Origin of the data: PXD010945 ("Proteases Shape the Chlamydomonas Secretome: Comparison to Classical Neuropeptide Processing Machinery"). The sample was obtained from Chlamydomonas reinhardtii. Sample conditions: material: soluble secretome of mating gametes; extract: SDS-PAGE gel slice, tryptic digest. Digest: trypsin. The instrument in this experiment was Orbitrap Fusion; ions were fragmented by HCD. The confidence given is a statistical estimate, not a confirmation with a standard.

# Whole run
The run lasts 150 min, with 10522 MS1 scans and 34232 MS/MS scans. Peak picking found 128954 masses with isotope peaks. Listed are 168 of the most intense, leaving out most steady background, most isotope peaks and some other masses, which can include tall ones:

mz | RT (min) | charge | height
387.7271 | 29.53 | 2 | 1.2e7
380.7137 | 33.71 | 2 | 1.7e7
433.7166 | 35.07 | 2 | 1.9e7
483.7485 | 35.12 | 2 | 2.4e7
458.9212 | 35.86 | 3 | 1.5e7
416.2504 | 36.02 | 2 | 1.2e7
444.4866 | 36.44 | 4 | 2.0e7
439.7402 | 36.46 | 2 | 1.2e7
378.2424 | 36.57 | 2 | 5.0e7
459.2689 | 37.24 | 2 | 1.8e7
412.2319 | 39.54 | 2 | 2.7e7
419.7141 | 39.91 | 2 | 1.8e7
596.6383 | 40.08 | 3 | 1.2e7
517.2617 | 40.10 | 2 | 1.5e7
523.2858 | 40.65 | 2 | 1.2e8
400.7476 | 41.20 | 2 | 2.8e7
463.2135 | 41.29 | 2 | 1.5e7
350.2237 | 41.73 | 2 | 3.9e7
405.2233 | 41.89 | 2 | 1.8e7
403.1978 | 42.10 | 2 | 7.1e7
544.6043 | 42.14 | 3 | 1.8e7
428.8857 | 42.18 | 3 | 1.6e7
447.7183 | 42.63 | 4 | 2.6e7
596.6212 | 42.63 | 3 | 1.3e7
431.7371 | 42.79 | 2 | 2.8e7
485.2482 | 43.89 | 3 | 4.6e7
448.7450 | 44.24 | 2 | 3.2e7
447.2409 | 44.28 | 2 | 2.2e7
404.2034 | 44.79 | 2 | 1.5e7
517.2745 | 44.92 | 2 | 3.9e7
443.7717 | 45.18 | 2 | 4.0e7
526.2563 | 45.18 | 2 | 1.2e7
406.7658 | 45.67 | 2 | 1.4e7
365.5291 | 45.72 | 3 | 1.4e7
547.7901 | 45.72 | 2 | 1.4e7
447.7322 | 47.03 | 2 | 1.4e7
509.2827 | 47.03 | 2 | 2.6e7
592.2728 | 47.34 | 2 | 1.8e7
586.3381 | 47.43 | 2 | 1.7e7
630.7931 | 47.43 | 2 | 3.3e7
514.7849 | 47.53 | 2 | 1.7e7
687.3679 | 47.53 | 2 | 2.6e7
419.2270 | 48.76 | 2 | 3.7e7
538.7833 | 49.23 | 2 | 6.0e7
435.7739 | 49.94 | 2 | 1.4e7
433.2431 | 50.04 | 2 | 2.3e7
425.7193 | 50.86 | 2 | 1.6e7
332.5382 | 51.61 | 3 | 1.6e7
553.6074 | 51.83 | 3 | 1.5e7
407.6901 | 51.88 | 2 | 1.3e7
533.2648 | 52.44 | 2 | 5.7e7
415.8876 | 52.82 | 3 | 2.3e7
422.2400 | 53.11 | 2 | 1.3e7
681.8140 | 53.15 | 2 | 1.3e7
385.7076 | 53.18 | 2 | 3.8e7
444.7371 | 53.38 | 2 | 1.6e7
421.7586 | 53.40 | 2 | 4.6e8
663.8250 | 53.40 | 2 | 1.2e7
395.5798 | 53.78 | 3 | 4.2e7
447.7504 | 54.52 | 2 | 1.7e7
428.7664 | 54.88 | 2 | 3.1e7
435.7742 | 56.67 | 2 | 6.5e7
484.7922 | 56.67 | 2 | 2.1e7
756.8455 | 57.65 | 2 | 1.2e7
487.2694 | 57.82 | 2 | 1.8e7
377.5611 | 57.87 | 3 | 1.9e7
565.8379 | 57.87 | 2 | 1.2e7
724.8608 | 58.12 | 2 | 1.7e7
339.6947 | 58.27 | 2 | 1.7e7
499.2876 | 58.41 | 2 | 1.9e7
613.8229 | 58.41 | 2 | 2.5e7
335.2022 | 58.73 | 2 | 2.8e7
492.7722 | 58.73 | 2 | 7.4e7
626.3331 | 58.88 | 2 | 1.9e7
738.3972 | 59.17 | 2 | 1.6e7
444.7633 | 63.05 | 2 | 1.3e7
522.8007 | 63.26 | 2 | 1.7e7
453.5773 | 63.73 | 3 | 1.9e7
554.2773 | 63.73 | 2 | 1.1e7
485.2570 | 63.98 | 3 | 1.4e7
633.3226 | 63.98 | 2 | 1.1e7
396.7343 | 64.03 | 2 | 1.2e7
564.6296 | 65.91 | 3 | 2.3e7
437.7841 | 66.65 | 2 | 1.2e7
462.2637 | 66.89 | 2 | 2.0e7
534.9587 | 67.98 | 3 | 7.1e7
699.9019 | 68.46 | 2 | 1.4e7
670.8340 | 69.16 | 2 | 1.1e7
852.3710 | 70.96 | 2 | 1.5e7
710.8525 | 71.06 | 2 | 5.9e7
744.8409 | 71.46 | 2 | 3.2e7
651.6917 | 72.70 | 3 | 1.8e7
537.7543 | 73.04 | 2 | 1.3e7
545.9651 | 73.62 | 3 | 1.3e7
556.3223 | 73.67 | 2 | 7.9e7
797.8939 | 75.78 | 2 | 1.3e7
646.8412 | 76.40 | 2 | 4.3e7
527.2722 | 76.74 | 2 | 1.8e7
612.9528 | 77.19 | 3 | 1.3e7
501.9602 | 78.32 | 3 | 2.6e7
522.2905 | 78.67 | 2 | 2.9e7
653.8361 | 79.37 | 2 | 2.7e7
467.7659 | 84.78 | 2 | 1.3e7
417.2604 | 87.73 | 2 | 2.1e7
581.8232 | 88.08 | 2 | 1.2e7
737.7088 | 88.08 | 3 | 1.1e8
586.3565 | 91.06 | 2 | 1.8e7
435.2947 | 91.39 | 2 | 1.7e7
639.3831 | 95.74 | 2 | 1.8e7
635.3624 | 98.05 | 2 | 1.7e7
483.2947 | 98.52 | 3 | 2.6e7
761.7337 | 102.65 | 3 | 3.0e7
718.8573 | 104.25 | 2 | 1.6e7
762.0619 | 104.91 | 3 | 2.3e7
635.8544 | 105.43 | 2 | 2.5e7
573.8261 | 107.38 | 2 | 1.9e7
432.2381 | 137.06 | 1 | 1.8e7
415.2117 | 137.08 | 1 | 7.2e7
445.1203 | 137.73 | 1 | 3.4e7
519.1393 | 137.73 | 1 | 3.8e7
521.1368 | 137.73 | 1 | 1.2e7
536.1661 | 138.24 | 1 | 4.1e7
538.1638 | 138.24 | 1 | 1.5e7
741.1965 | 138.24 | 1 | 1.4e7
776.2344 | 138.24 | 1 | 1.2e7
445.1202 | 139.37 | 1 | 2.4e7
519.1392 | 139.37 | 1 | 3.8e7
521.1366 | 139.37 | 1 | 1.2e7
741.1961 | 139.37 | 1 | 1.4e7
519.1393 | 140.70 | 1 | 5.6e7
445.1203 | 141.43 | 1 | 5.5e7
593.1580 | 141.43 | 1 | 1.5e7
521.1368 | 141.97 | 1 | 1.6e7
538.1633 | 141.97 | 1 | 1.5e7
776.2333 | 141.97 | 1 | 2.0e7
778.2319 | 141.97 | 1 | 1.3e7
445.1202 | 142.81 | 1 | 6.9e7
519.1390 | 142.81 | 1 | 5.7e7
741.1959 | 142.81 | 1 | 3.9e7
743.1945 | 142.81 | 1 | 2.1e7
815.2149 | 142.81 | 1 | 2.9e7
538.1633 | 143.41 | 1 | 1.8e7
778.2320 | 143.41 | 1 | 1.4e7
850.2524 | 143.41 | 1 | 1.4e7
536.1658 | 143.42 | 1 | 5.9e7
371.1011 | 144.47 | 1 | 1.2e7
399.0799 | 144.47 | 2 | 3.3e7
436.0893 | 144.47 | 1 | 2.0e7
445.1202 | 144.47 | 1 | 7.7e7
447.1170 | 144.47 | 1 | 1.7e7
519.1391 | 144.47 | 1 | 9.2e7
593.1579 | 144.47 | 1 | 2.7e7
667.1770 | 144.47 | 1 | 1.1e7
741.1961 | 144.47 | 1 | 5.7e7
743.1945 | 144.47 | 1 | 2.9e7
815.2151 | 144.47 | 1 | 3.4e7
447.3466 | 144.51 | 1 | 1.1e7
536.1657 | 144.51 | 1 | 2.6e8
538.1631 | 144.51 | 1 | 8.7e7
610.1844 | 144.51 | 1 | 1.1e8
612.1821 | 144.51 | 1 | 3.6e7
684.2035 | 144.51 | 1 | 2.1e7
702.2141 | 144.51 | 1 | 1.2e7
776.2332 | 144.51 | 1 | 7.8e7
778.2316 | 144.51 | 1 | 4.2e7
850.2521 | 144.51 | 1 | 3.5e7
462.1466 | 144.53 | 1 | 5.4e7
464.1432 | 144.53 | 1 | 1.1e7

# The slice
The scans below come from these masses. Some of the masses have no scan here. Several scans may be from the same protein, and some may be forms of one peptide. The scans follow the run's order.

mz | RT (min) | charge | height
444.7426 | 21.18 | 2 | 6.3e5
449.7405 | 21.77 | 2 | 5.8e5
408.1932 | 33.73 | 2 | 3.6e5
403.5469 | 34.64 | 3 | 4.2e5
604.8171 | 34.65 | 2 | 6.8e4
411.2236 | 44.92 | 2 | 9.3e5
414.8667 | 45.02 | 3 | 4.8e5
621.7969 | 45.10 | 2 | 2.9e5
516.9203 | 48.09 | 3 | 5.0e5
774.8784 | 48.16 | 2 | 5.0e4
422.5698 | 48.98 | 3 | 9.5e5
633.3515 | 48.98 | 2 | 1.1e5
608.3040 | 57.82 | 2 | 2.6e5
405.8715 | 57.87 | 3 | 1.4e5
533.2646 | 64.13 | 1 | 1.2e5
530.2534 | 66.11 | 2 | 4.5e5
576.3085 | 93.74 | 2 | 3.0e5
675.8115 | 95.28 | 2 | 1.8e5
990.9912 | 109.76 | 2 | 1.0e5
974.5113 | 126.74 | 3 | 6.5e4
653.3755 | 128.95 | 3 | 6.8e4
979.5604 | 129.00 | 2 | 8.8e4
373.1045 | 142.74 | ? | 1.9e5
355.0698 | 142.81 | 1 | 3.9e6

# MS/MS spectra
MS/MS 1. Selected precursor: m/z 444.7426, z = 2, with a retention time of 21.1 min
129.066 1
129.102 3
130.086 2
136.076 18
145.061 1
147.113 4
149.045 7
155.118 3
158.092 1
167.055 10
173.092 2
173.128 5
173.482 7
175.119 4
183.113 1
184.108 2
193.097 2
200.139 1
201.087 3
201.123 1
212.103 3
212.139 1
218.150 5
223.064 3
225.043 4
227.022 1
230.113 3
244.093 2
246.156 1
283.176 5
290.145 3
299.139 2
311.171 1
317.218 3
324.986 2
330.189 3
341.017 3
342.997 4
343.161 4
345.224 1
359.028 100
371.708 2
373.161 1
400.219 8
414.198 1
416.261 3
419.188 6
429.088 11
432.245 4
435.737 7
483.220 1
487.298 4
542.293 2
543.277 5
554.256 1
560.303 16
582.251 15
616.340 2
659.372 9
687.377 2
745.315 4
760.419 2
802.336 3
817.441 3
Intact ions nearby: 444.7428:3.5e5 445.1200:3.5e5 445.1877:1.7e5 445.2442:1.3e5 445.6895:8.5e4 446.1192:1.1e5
Ions assigned: y1 147.113 | y2 218.150 | y3 317.218 | y4 432.245 | y5 560.303 | y6 659.372 | y6(2+) 330.189 | y7 760.419 | y8 817.441 | b2 129.066 | b3 230.113 | y1-H2O 129.102 | y1-NH3 130.086 | y2-H2O 200.139 | y2-NH3 201.123 | y5-H2O 542.293 | y5-NH3 543.277 | y7-H2O(2+) 371.708 | y8-H2O(2+) 400.219 | b3-H2O 212.103 | b4-H2O 311.171 | b6-H2O 554.256 | prec-H2O(2+) 435.737 | int(VQD) 343.161 | int(QDVA) 414.198
Peptide call: AGTVQDVAK 99%
Protein: Glutamate--cysteine ligase (CHLRE_02g077100v5, A8IA77)
Another precursor seems to contribute: SGYYEDR, 2+, precursor 445.19. Ions: b2 145.061 | y1 175.119 | y2 290.145 | y3 419.188 | y4 582.251 | y5 745.315 | y6 802.336

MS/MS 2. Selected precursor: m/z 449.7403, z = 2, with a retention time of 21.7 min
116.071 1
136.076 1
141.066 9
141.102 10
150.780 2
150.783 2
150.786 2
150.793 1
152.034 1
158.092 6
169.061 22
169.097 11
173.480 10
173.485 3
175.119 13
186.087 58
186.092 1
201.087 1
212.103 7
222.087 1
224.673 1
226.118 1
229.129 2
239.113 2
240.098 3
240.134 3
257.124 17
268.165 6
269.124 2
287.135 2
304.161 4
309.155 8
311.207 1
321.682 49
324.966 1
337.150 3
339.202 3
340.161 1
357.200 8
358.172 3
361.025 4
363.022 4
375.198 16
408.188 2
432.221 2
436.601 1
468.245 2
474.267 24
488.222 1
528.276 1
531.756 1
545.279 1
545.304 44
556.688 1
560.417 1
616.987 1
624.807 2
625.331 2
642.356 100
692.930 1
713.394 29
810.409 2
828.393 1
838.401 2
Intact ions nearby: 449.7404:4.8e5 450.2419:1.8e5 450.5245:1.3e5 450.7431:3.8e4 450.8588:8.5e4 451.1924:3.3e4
Ions assigned: y1 175.119 | y2 304.161 | y3 375.198 | y4 474.267 | y5 545.304 | y6 642.356 | y6(2+) 321.682 | y7 713.394 | y7(2+) 357.200 | b2 186.087 | b3 257.124 | y2-NH3 287.135 | y3-NH3 358.172 | y5-NH3 528.276 | y6-NH3 625.331 | y8-NH3 810.409 | b2-NH3 169.061 | b3-H2O 239.113 | b3-NH3 240.098 | b4-NH3 337.150 | b5-NH3 408.188 | a2 158.092 | a3 229.129 | int(AP-CO) 141.102 | int(AP) 169.097 | int(AE) 201.087 | int(APA) 240.134 | int(PAV) 268.165 | int(APAV) 339.202 | int(PAVAE) 468.245
Peptide call: ANAPAVAER 99%
Protein: Glutamate--cysteine ligase (CHLRE_02g077100v5, A8IA77)

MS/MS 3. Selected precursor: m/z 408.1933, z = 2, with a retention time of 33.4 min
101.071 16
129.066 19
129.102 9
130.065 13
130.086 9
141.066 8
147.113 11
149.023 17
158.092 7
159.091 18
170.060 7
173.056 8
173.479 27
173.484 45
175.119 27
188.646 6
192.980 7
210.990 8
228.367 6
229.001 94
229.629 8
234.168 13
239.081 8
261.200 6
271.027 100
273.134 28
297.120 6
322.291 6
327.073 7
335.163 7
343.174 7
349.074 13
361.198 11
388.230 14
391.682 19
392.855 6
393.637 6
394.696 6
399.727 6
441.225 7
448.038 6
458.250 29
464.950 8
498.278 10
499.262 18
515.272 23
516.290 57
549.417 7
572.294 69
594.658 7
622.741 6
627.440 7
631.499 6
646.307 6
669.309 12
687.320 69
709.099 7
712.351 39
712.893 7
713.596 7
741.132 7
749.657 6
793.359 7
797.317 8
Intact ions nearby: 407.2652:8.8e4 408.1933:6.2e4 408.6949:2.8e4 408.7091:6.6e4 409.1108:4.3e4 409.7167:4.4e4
Ions assigned: y1 175.119 | y2 361.198 | y3 458.250 | y4 515.272 | y5 572.294 | y6 687.320 | b2 129.066 | y1-NH3 158.092 | y3-NH3 441.225 | y6-H2O 669.309 | y6-H2O(2+) 335.163 | a2 101.071 | Imm-W 159.091
Peptide call: GADGGPWR 99%
Protein: Glutamate--cysteine ligase (CHLRE_02g077100v5, A8IA77)

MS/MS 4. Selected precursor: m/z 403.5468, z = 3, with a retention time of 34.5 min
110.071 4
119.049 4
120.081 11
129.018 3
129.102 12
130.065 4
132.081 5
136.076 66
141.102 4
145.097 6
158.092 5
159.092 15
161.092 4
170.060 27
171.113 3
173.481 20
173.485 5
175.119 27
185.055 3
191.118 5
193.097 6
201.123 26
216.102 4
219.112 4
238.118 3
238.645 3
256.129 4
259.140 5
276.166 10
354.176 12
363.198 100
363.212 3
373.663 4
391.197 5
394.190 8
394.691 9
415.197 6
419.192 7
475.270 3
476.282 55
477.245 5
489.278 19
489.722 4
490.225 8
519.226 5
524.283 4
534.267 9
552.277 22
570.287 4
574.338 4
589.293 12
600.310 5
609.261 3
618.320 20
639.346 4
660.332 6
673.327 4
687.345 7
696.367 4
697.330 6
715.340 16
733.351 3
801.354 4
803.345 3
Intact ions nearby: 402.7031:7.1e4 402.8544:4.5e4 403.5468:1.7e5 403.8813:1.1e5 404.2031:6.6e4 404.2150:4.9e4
Ions assigned: y1 175.119 | y2 276.166 | y3 363.198 | y4 476.282 | y4(2+) 238.645 | y5 639.346 | y6 696.367 | b6 570.287 | b7 733.351 | y1-NH3 158.092 | y2-NH3 259.140 | b6-H2O 552.277 | b7-H2O 715.340 | int(LS) 201.123 | int(PTG-H2O) 238.118 | int(PTG) 256.129 | int(PTGY) 419.192 | Imm-Y 136.076
Peptide call: EGKPTGYLSTR 99%
Protein: Glutamate--cysteine ligase (CHLRE_02g077100v5, A8IA77)

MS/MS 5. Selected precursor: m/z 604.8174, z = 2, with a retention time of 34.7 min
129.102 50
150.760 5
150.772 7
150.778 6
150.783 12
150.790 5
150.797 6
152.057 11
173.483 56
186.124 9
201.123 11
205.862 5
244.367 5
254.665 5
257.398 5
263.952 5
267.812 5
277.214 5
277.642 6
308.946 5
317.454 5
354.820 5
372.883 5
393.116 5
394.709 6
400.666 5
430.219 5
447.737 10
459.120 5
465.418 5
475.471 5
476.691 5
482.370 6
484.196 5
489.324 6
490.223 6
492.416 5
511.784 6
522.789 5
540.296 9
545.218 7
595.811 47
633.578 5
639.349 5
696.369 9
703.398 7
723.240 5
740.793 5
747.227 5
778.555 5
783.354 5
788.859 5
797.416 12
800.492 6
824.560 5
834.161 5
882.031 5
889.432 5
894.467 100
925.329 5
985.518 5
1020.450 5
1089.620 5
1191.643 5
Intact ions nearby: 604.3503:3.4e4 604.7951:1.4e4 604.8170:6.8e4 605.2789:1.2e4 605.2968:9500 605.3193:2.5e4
Ions assigned: y5 639.349 | y6 696.369 | y7 797.416 | y8 894.467 | y8(2+) 447.737 | y9(2+) 511.784 | y10(2+) 540.296 | prec-H2O(2+) 595.811
Peptide call: EGKPTGYLSTR 99%
Protein: Glutamate--cysteine ligase (CHLRE_02g077100v5, A8IA77)

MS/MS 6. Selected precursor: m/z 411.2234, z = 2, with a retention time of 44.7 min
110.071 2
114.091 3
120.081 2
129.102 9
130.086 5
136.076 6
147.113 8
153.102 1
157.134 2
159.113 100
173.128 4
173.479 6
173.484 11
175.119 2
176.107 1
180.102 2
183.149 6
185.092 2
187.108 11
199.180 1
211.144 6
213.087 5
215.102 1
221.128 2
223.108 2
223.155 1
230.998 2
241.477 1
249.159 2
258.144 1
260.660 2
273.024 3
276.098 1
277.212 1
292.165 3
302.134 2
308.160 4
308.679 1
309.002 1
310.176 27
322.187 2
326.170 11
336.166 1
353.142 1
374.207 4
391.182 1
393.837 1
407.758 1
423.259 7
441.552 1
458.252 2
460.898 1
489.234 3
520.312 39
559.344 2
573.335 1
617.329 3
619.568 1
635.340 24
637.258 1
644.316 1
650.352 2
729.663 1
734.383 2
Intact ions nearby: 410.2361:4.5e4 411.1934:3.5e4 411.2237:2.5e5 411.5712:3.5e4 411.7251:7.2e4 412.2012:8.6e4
Ions assigned: y1 147.113 | y2 310.176 | y3 423.259 | y4 520.312 | y4(2+) 260.660 | y5 635.340 | b2 187.108 | b3 302.134 | y1-H2O 129.102 | y1-NH3 130.086 | y2-H2O 292.165 | y5-H2O 617.329 | a2 159.113 | int(PL-CO) 183.149 | int(DP-CO) 185.092 | int(PL) 211.144 | int(DP) 213.087 | int(VD) 215.102 | int(DPL) 326.170 | int(PLY) 374.207 | int(DPLY) 489.234 | Imm-Y 136.076
Peptide call: SVDPLYK 99%
Protein: Glutamate--cysteine ligase (CHLRE_02g077100v5, A8IA77)

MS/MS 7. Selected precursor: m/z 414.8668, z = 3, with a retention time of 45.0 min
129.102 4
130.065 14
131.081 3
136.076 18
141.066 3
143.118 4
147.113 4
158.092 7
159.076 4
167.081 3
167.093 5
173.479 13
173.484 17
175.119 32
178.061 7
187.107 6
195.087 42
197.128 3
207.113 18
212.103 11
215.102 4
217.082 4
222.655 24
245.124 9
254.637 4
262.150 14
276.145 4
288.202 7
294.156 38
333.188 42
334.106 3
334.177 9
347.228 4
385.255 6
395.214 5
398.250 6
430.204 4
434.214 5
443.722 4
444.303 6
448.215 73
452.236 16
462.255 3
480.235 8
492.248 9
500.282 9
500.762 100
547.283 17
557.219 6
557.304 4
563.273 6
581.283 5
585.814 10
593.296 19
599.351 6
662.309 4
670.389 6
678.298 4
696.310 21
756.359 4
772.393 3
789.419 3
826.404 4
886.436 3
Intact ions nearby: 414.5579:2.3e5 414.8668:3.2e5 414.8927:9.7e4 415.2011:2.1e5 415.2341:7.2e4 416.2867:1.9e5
Ions assigned: y1 175.119 | y2 262.150 | y3 333.188 | y4 448.215 | y5 547.283 | y6 662.309 | b2 195.087 | b3 294.156 | b4 480.235 | b5 581.283 | b6 696.310 | y1-NH3 158.092 | y2-NH3 245.124 | y4-H2O 430.204 | b3-H2O 276.145 | b5-H2O 563.273 | b6-H2O 678.298 | a2 167.093 | int(AS-CO) 131.081 | int(AS-H2O) 141.066 | int(AS) 159.076 | int(DV-CO) 187.107 | int(DV) 215.102 | int(TD) 217.082
Peptide call: GHVWTDVDASR 99%
Protein: Glutamate--cysteine ligase (CHLRE_02g077100v5, A8IA77)

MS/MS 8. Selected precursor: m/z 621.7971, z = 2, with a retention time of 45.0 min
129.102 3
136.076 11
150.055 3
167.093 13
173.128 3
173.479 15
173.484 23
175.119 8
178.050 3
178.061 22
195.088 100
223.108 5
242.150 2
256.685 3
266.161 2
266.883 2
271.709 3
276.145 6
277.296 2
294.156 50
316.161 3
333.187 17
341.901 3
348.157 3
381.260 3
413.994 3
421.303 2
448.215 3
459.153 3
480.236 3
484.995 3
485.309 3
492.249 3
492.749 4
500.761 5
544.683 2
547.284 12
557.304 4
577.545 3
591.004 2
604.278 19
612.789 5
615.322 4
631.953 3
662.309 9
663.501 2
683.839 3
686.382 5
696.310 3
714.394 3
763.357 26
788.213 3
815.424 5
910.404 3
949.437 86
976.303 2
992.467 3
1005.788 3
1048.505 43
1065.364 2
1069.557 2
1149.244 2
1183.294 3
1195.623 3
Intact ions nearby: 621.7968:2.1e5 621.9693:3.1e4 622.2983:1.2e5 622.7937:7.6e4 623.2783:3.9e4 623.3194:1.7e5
Same neutral mass as scan 7, at another charge and at about the same time. Shared peaks include scan 7's b3, b4, b6, y1, y3, y4, y5 and y6.
Ions assigned: y1 175.119 | y3 333.187 | y4 448.215 | y5 547.284 | y6 662.309 | y7 763.357 | y8 949.437 | y9 1048.505 | b2 195.088 | b3 294.156 | b4 480.236 | b6 696.310 | b8 910.404 | y3-NH3 316.161 | b3-H2O 276.145 | a2 167.093 | a3 266.161 | prec-H2O(2+) 612.789
Peptide call: GHVWTDVDASR 99%
Protein: Glutamate--cysteine ligase (CHLRE_02g077100v5, A8IA77)

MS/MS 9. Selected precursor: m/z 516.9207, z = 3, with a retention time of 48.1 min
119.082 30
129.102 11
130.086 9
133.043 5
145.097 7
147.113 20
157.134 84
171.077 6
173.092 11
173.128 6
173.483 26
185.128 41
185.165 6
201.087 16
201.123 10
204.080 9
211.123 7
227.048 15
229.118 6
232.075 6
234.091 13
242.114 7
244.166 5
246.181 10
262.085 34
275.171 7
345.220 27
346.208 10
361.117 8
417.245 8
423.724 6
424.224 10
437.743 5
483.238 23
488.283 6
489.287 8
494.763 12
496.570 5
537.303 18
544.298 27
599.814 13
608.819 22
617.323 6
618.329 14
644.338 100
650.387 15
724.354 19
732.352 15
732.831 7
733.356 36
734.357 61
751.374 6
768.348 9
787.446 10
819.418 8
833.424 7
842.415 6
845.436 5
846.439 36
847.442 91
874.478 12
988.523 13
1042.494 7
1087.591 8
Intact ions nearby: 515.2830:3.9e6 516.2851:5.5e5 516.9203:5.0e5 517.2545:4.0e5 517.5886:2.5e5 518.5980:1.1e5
Ions assigned: y1 147.113 | y2 246.181 | y4 537.303 | y5 650.387 | y6 787.446 | y7 874.478 | y7(2+) 437.743 | y8 988.523 | y8(2+) 494.763 | y9 1087.591 | y9(2+) 544.298 | y10(2+) 608.819 | y11(2+) 644.338 | y12(2+) 724.354 | y12(3+) 483.238 | b2 262.085 | y1-H2O 129.102 | y1-NH3 130.086 | y10-H2O(2+) 599.814 | a2 234.091 | int(C[+57.0215]AE) 361.117 | Imm-C(cam) 133.043
Peptide call: TC[+57.0215]AEVNSHLYQVK 99%
Protein: Glutamate--cysteine ligase (CHLRE_02g077100v5, A8IA77)

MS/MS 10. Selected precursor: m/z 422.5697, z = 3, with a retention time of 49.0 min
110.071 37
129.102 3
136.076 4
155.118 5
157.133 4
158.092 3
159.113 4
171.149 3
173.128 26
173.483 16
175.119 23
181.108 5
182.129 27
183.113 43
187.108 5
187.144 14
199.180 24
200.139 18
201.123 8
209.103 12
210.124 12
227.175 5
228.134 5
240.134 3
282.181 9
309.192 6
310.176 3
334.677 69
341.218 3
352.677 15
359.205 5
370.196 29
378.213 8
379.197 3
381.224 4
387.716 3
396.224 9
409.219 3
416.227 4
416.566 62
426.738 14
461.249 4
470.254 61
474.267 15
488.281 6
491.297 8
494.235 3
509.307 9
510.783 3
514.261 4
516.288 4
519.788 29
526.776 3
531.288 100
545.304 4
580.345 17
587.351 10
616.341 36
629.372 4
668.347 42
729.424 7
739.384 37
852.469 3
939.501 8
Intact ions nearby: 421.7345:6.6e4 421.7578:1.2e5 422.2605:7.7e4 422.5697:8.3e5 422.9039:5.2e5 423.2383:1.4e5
Ions assigned: y1 175.119 | y4 474.267 | y5 531.288 | y6 668.347 | y6(2+) 334.677 | y7 739.384 | y7(2+) 370.196 | y8 852.469 | y8(2+) 426.738 | y9 939.501 | y9(2+) 470.254 | y10(2+) 519.788 | b2 228.134 | y1-NH3 158.092 | y5-NH3 514.261 | y9-H2O(2+) 461.249 | y10-H2O(2+) 510.783 | b2-H2O 210.124 | b3-H2O 309.192 | b3-NH3 310.176 | b4-H2O 396.224 | b5-H2O 509.307 | b6-H2O 580.345 | b7-H2O(2+) 359.205 | b8-H2O(2+) 387.716 | b9-H2O(2+) 416.227 | a2 200.139 | prec-H2O(3+) 416.566 | int(VS-CO) 159.113 | int(SI-CO) 173.128 | int(AH-CO) 181.108 | int(SI-H2O) 183.113 | int(VS) 187.108 | int(SI) 201.123 | int(AH) 209.103 | int(SIAH) 409.219 | Imm-H 110.071
Peptide call: QVVSIAHGGLER 99%
Protein: Glutamate--cysteine ligase (CHLRE_02g077100v5, A8IA77)

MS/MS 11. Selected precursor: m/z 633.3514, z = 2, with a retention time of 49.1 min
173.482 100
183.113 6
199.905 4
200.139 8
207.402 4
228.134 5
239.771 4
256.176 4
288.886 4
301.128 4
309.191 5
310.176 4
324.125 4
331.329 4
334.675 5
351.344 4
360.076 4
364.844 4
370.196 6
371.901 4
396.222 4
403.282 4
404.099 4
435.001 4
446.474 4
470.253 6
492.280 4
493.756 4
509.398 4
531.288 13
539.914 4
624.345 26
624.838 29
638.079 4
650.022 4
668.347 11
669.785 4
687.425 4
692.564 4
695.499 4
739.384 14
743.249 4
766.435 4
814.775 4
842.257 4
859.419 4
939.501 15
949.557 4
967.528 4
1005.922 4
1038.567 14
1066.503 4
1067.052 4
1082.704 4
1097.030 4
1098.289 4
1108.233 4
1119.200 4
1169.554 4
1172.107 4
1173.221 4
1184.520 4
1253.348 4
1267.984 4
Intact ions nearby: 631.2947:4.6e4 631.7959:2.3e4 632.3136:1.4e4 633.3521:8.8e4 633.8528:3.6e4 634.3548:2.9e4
The same neutral mass as scan 10, in a different charge state and at about the same time. The peaks in common include that scan's b2, y5, y6, y6(2+), y7, y7(2+), y9 and y9(2+).
Ions assigned: y5 531.288 | y6 668.347 | y6(2+) 334.675 | y7 739.384 | y7(2+) 370.196 | y9 939.501 | y9(2+) 470.253 | y10 1038.567 | b2 228.134 | b3-H2O 309.191 | b3-NH3 310.176 | b4-H2O 396.222 | a2 200.139 | prec-H2O(2+) 624.345 | prec-NH3(2+) 624.838
Peptide call: QVVSIAHGGLER 90%
Protein: Glutamate--cysteine ligase (CHLRE_02g077100v5, A8IA77)

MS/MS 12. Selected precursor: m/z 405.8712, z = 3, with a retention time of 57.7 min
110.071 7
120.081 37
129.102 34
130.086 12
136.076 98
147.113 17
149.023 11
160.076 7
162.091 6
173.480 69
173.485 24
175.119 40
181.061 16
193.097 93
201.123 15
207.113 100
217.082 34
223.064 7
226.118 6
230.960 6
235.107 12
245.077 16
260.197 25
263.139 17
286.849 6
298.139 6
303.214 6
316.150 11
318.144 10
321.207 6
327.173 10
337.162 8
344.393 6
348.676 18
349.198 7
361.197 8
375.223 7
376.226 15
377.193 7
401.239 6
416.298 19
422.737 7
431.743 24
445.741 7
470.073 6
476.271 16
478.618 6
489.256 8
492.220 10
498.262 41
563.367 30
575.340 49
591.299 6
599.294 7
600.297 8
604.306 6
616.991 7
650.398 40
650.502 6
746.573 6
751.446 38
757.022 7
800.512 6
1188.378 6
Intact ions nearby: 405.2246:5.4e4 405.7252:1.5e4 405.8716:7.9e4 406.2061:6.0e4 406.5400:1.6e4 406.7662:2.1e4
Ions assigned: y1 175.119 | y2 303.214 | y3 416.298 | y4 563.367 | y5 650.398 | y6 751.446 | y6(2+) 376.226 | y8(2+) 498.262 | y7-H2O(2+) 431.743 | y8-H2O(2+) 489.256 | a2 193.097 | int(SF-CO) 207.113 | int(DE-CO) 217.082 | int(SF) 235.107 | int(DE) 245.077 | Imm-F 120.081 | Imm-Y 136.076
Peptide call: GYDETSFLKR 99%
Protein: Glutamate--cysteine ligase (CHLRE_02g077100v5, A8IA77)

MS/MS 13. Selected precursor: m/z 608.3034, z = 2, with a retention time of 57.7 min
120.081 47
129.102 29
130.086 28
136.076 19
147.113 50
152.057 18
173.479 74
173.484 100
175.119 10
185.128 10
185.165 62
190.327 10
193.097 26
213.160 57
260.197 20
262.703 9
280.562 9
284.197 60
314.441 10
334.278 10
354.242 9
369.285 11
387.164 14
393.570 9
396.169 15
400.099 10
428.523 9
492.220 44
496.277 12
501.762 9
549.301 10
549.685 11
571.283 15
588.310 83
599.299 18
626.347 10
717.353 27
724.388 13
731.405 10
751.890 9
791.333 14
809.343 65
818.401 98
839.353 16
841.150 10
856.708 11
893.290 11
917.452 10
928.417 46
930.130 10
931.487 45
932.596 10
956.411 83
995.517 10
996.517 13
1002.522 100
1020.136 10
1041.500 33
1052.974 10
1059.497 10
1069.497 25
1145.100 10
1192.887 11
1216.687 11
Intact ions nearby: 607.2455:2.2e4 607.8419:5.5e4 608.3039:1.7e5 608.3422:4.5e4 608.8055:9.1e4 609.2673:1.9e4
Ions assigned: y1 147.113 | y2 260.197 | y6 724.388 | y9 1059.497 | b4 492.220 | b7 809.343 | b8 956.411 | b9 1069.497 | y1-H2O 129.102 | y1-NH3 130.086 | b7-H2O 791.333 | b7-H2O(2+) 396.169 | a8 928.417 | a9 1041.500 | prec-H2O(2+) 599.299 | Imm-F 120.081 | Imm-Y 136.076
Peptide call: RGYDETSFLK 99%
Protein: Glutamate--cysteine ligase (CHLRE_02g077100v5, A8IA77)
Another precursor seems to contribute: VLALTEPQTSR, 2+, precursor 607.84. Ions: y1 175.119 | b2 213.160 | b3 284.197 | y5 588.310 | y6 717.353 | y7 818.401 | y8 931.487 | y9 1002.522

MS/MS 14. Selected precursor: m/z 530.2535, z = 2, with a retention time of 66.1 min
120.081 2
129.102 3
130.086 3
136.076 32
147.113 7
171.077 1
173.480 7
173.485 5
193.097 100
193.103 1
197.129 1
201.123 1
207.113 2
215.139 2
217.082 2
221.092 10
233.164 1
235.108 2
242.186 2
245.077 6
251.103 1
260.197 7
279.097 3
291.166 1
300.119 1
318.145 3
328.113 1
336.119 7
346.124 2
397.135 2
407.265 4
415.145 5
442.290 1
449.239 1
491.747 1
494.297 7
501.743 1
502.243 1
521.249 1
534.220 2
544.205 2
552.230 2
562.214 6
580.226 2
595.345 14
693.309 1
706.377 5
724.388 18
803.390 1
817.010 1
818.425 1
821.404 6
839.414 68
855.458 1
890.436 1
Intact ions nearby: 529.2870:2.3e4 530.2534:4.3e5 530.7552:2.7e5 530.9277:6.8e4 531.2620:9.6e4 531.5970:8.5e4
Relative to scan 12, this peptide measures about 156.10 Da lighter. Shifted by that mass: that scan's y2 to 147.113 (y1 here), y3 to 260.197 (y2 here), y4 to 407.265 (y3 here), y5 to 494.297 (y4 here), y6 to 595.345 (y5 here).
Ions assigned: y1 147.113 | y2 260.197 | y3 407.265 | y4 494.297 | y5 595.345 | y6 724.388 | y7 839.414 | y8(2+) 501.743 | b2 221.092 | b3 336.119 | y1-H2O 129.102 | y1-NH3 130.086 | y2-H2O 242.186 | y6-H2O 706.377 | y7-H2O 821.404 | a2 193.097 | prec-H2O(2+) 521.249 | int(SF-CO) 207.113 | int(DE-CO) 217.082 | int(SF) 235.108 | int(DE) 245.077 | int(YD-CO) 251.103 | int(YD) 279.097 | int(DET-H2O) 328.113 | int(DET) 346.124 | int(TSFL) 449.239 | Imm-F 120.081 | Imm-Y 136.076 | y8(2+) isotope 502.243
Peptide call: GYDETSFLK 99%
Protein: Glutamate--cysteine ligase (CHLRE_02g077100v5, A8IA77)

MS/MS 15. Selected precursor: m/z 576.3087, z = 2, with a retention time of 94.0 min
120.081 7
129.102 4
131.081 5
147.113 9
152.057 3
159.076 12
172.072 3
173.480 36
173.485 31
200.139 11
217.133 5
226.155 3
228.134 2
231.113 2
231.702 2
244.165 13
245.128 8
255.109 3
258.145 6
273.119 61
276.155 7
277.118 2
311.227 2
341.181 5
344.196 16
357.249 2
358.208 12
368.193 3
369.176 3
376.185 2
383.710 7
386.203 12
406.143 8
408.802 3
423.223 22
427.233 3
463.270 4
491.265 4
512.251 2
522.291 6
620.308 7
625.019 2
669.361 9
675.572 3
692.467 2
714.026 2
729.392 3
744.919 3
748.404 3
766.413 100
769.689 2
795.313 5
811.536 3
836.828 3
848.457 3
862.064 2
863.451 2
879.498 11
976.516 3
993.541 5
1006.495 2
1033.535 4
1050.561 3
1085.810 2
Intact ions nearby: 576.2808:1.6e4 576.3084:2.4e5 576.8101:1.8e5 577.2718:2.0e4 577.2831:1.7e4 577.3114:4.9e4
Ions assigned: y1 147.113 | y2 276.155 | y3 423.223 | y4 522.291 | y5 669.361 | y6 766.413 | y6(2+) 383.710 | y7 879.498 | y8 993.541 | y9 1050.561 | b2 159.076 | b3 273.119 | b4 386.203 | b7 729.392 | y1-H2O 129.102 | y2-H2O 258.145 | y6-H2O 748.404 | y8-NH3 976.516 | y9-NH3 1033.535 | b3-H2O 255.109 | b4-H2O 368.193 | b4-NH3 369.176 | a2 131.081 | a4 358.208 | int(GN) 172.072 | int(NL-CO) 200.139 | int(PF-CO) 217.133 | int(NL) 228.134 | int(PF) 245.128 | int(FE) 277.118 | int(PFV) 344.196 | int(VFE) 376.185 | int(PFVF) 491.265 | int(PFVFE) 620.308 | Imm-F 120.081
Peptide call: TGNLPFVFEK 99%
Protein: Glutamate--cysteine ligase (CHLRE_02g077100v5, A8IA77)

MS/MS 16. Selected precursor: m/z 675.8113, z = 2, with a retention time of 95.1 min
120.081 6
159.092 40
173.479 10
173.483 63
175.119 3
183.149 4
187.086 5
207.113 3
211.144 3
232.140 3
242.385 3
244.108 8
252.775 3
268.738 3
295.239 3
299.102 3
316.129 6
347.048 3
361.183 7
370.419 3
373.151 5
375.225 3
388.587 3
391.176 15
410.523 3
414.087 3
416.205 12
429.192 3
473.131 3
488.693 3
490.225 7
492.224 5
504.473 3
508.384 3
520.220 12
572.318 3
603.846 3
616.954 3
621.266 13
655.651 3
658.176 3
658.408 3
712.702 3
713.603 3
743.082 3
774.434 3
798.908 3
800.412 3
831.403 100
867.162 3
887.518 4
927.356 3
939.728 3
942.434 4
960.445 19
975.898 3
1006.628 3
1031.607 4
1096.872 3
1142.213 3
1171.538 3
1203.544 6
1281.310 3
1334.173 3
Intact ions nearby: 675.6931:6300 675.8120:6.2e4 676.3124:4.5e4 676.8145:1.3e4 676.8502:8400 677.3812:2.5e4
Ions assigned: y1 175.119 | y2 232.140 | y3 361.183 | y4 490.225 | y5 621.266 | y7 831.403 | y7(2+) 416.205 | y8 960.445 | y10 1203.544 | b3 391.176 | b4 520.220 | y8-H2O 942.434 | b2-H2O 187.086 | a4 492.224 | int(PI-CO) 183.149 | int(PI) 211.144 | int(GW) 244.108 | int(WE) 316.129 | int(GWE) 373.151 | Imm-F 120.081 | Imm-W 159.092
Peptide call: FGWEPIMEEGR 99%
Protein: Glutamate--cysteine ligase (CHLRE_02g077100v5, A8IA77)

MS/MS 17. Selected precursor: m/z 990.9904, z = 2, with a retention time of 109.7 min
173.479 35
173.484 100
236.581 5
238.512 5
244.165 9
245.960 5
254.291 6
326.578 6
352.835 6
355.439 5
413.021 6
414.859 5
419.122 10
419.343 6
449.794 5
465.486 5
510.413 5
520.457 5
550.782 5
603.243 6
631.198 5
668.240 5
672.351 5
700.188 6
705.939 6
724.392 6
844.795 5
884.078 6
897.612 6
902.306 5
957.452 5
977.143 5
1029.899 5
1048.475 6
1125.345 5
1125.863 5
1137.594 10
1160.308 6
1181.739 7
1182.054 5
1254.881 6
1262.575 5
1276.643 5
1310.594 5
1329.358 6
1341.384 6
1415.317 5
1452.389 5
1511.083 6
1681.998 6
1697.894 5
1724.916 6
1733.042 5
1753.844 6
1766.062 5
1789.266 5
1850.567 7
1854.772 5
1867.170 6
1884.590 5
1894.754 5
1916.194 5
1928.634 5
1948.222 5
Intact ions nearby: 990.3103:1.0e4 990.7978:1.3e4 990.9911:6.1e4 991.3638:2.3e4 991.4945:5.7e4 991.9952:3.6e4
Ions assigned: y2 244.165 | y11 1137.594 | b5 603.243
Peptide call: AIC[+57.0215]EELQTGFLGVGFDPK 60% or something else 40%
Protein: Glutamate--cysteine ligase (CHLRE_02g077100v5, A8IA77), if the peptide is right

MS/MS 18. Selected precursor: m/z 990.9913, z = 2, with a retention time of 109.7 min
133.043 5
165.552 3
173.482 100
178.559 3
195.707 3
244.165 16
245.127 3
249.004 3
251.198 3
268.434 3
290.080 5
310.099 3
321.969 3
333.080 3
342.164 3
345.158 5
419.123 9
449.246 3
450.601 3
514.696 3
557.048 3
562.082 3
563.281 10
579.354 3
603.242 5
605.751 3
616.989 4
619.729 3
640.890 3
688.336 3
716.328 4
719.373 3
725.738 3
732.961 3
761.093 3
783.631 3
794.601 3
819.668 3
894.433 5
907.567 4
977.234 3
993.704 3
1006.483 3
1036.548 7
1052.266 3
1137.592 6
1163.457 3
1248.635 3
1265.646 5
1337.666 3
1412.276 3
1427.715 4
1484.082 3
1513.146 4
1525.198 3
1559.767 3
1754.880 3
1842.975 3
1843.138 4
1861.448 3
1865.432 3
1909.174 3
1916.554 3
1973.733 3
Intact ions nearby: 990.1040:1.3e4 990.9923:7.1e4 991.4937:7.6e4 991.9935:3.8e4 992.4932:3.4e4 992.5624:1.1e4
Ions assigned: y2 244.165 | y5 563.281 | y7 719.373 | y10 1036.548 | y11 1137.592 | y12 1265.646 | b3 345.158 | b5 603.242 | b6 716.328 | y3-NH3 342.164 | y12-NH3 1248.635 | a6 688.336 | Imm-C(cam) 133.043
Peptide call: AIC[+57.0215]EELQTGFLGVGFDPK 90%
Protein: Glutamate--cysteine ligase (CHLRE_02g077100v5, A8IA77)

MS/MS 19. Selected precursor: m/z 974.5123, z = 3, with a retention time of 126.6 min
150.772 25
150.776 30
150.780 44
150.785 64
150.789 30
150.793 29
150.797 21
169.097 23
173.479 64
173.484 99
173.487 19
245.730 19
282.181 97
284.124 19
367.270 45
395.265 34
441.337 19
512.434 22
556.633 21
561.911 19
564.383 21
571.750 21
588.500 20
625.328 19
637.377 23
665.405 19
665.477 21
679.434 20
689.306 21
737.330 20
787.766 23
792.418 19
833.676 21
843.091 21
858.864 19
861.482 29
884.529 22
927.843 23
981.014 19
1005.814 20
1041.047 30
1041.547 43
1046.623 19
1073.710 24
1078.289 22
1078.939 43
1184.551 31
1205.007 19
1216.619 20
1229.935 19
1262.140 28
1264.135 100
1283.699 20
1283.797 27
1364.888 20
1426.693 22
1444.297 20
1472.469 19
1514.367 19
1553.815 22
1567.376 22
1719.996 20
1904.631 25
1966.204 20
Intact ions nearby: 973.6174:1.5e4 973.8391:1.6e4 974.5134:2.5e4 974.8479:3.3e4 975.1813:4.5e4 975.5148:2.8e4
Ions assigned: y7 861.482 | y13(2+) 792.418 | y18(2+) 1041.047 | y22(2+) 1264.135 | b3 282.181 | b4 395.265 | a4 367.270 | y18(2+) isotope 1041.547
Peptide call: LPALPGEYPTIADWANHLTTIFPEVR 60% or something else 40%
Protein: Glutamate--cysteine ligase (CHLRE_02g077100v5, A8IA77), if the peptide is right

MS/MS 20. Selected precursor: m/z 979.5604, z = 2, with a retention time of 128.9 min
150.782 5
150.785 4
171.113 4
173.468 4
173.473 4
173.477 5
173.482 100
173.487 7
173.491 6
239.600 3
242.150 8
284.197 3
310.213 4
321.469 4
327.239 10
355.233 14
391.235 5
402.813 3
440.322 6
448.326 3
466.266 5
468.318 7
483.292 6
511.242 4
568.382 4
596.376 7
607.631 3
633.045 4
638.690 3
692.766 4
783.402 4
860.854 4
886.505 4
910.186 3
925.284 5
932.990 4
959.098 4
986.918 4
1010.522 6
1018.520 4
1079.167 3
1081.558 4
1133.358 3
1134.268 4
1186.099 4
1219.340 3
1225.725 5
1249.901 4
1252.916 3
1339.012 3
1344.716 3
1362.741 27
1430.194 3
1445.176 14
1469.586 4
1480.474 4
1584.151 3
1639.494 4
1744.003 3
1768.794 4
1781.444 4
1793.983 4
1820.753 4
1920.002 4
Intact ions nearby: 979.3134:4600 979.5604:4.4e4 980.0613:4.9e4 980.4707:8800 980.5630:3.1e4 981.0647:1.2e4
Ions assigned: y3 391.235 | y7 783.402 | y10 1081.558 | y13 1362.741 | b2 171.113 | b3 284.197 | b4 355.233 | b5 468.318 | b6 596.376 | b18-H2O 1793.983 | a4 327.239 | a5 440.322 | a6 568.382 | int(GLA) 242.150
Peptide call: IGLALQPIANALFASSPFK 90%
Protein: Glutamate--cysteine ligase (CHLRE_02g077100v5, A8IA77)

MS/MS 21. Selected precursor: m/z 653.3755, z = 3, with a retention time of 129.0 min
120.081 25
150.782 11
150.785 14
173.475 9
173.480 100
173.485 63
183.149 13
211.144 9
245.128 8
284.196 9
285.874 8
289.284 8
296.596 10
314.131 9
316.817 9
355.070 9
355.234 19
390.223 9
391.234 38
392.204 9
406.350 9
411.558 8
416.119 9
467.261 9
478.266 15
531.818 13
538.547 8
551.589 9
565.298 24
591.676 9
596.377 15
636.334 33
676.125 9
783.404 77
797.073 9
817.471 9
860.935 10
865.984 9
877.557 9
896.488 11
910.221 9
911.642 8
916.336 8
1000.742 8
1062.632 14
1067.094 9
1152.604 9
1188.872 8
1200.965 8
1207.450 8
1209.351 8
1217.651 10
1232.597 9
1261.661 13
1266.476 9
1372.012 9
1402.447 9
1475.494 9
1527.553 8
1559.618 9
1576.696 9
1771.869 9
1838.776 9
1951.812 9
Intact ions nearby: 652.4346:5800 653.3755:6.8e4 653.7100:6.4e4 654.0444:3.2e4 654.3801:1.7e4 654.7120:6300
The same neutral mass as scan 20, in a different charge state and at about the same time. Recurring here: that scan's b3, b4, b6, y3 and y7.
Ions assigned: y3 391.234 | y4 478.266 | y5 565.298 | y6 636.334 | y7 783.404 | y7(2+) 392.204 | y8 896.488 | y11 1152.604 | b3 284.196 | b4 355.234 | b6 596.377 | b9 877.557 | b11 1062.632 | int(PIANA) 467.261 | Imm-F 120.081
Peptide call: IGLALQPIANALFASSPFK 99%
Protein: Glutamate--cysteine ligase (CHLRE_02g077100v5, A8IA77)

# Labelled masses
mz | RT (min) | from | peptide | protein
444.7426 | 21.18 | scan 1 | AGTVQDVAK | Glutamate--cysteine ligase (A8IA77)
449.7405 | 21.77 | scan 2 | ANAPAVAER | Glutamate--cysteine ligase (A8IA77)
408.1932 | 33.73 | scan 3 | GADGGPWR | Glutamate--cysteine ligase (A8IA77)
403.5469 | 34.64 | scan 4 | EGKPTGYLSTR | Glutamate--cysteine ligase (A8IA77)
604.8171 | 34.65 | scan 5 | EGKPTGYLSTR | Glutamate--cysteine ligase (A8IA77)
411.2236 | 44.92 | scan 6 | SVDPLYK | Glutamate--cysteine ligase (A8IA77)
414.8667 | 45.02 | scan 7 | GHVWTDVDASR | Glutamate--cysteine ligase (A8IA77)
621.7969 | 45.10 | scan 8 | GHVWTDVDASR | Glutamate--cysteine ligase (A8IA77)
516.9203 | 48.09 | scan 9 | TC[+57.0215]AEVNSHLYQVK | Glutamate--cysteine ligase (A8IA77)
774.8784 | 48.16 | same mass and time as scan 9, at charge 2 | TC[+57.0215]AEVNSHLYQVK | Glutamate--cysteine ligase (A8IA77)
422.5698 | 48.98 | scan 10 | QVVSIAHGGLER | Glutamate--cysteine ligase (A8IA77)
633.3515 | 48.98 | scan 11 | QVVSIAHGGLER | Glutamate--cysteine ligase (A8IA77)
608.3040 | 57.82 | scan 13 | RGYDETSFLK | Glutamate--cysteine ligase (A8IA77)
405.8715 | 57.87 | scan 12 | GYDETSFLKR | Glutamate--cysteine ligase (A8IA77)
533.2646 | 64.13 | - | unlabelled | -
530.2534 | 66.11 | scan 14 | GYDETSFLK | Glutamate--cysteine ligase (A8IA77)
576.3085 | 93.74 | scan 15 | TGNLPFVFEK | Glutamate--cysteine ligase (A8IA77)
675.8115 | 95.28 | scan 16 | FGWEPIMEEGR | Glutamate--cysteine ligase (A8IA77)
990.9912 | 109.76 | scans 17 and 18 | AIC[+57.0215]EELQTGFLGVGFDPK | Glutamate--cysteine ligase (A8IA77)
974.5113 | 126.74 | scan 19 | LPALPGEYPTIADWANHLTTIFPEVR (uncertain) | Glutamate--cysteine ligase (A8IA77), if the peptide is right
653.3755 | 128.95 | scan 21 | IGLALQPIANALFASSPFK | Glutamate--cysteine ligase (A8IA77)
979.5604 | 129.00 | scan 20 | IGLALQPIANALFASSPFK | Glutamate--cysteine ligase (A8IA77)
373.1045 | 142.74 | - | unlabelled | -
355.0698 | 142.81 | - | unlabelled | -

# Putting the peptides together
- Scans 1, 2, 3, 4, 5, 6, 7, 8, 9, 10, 11, 12, 13, 14, 15, 16, 18, 20 and 21: 15 peptides of Glutamate--cysteine ligase (CHLRE_02g077100v5, A8IA77). These scans cover residues 33-41, 100-110, 142-172, 228-278, 353-360, 412-443 and 469-475 of its 479 residues. Scans 17 and 19 may belong here too.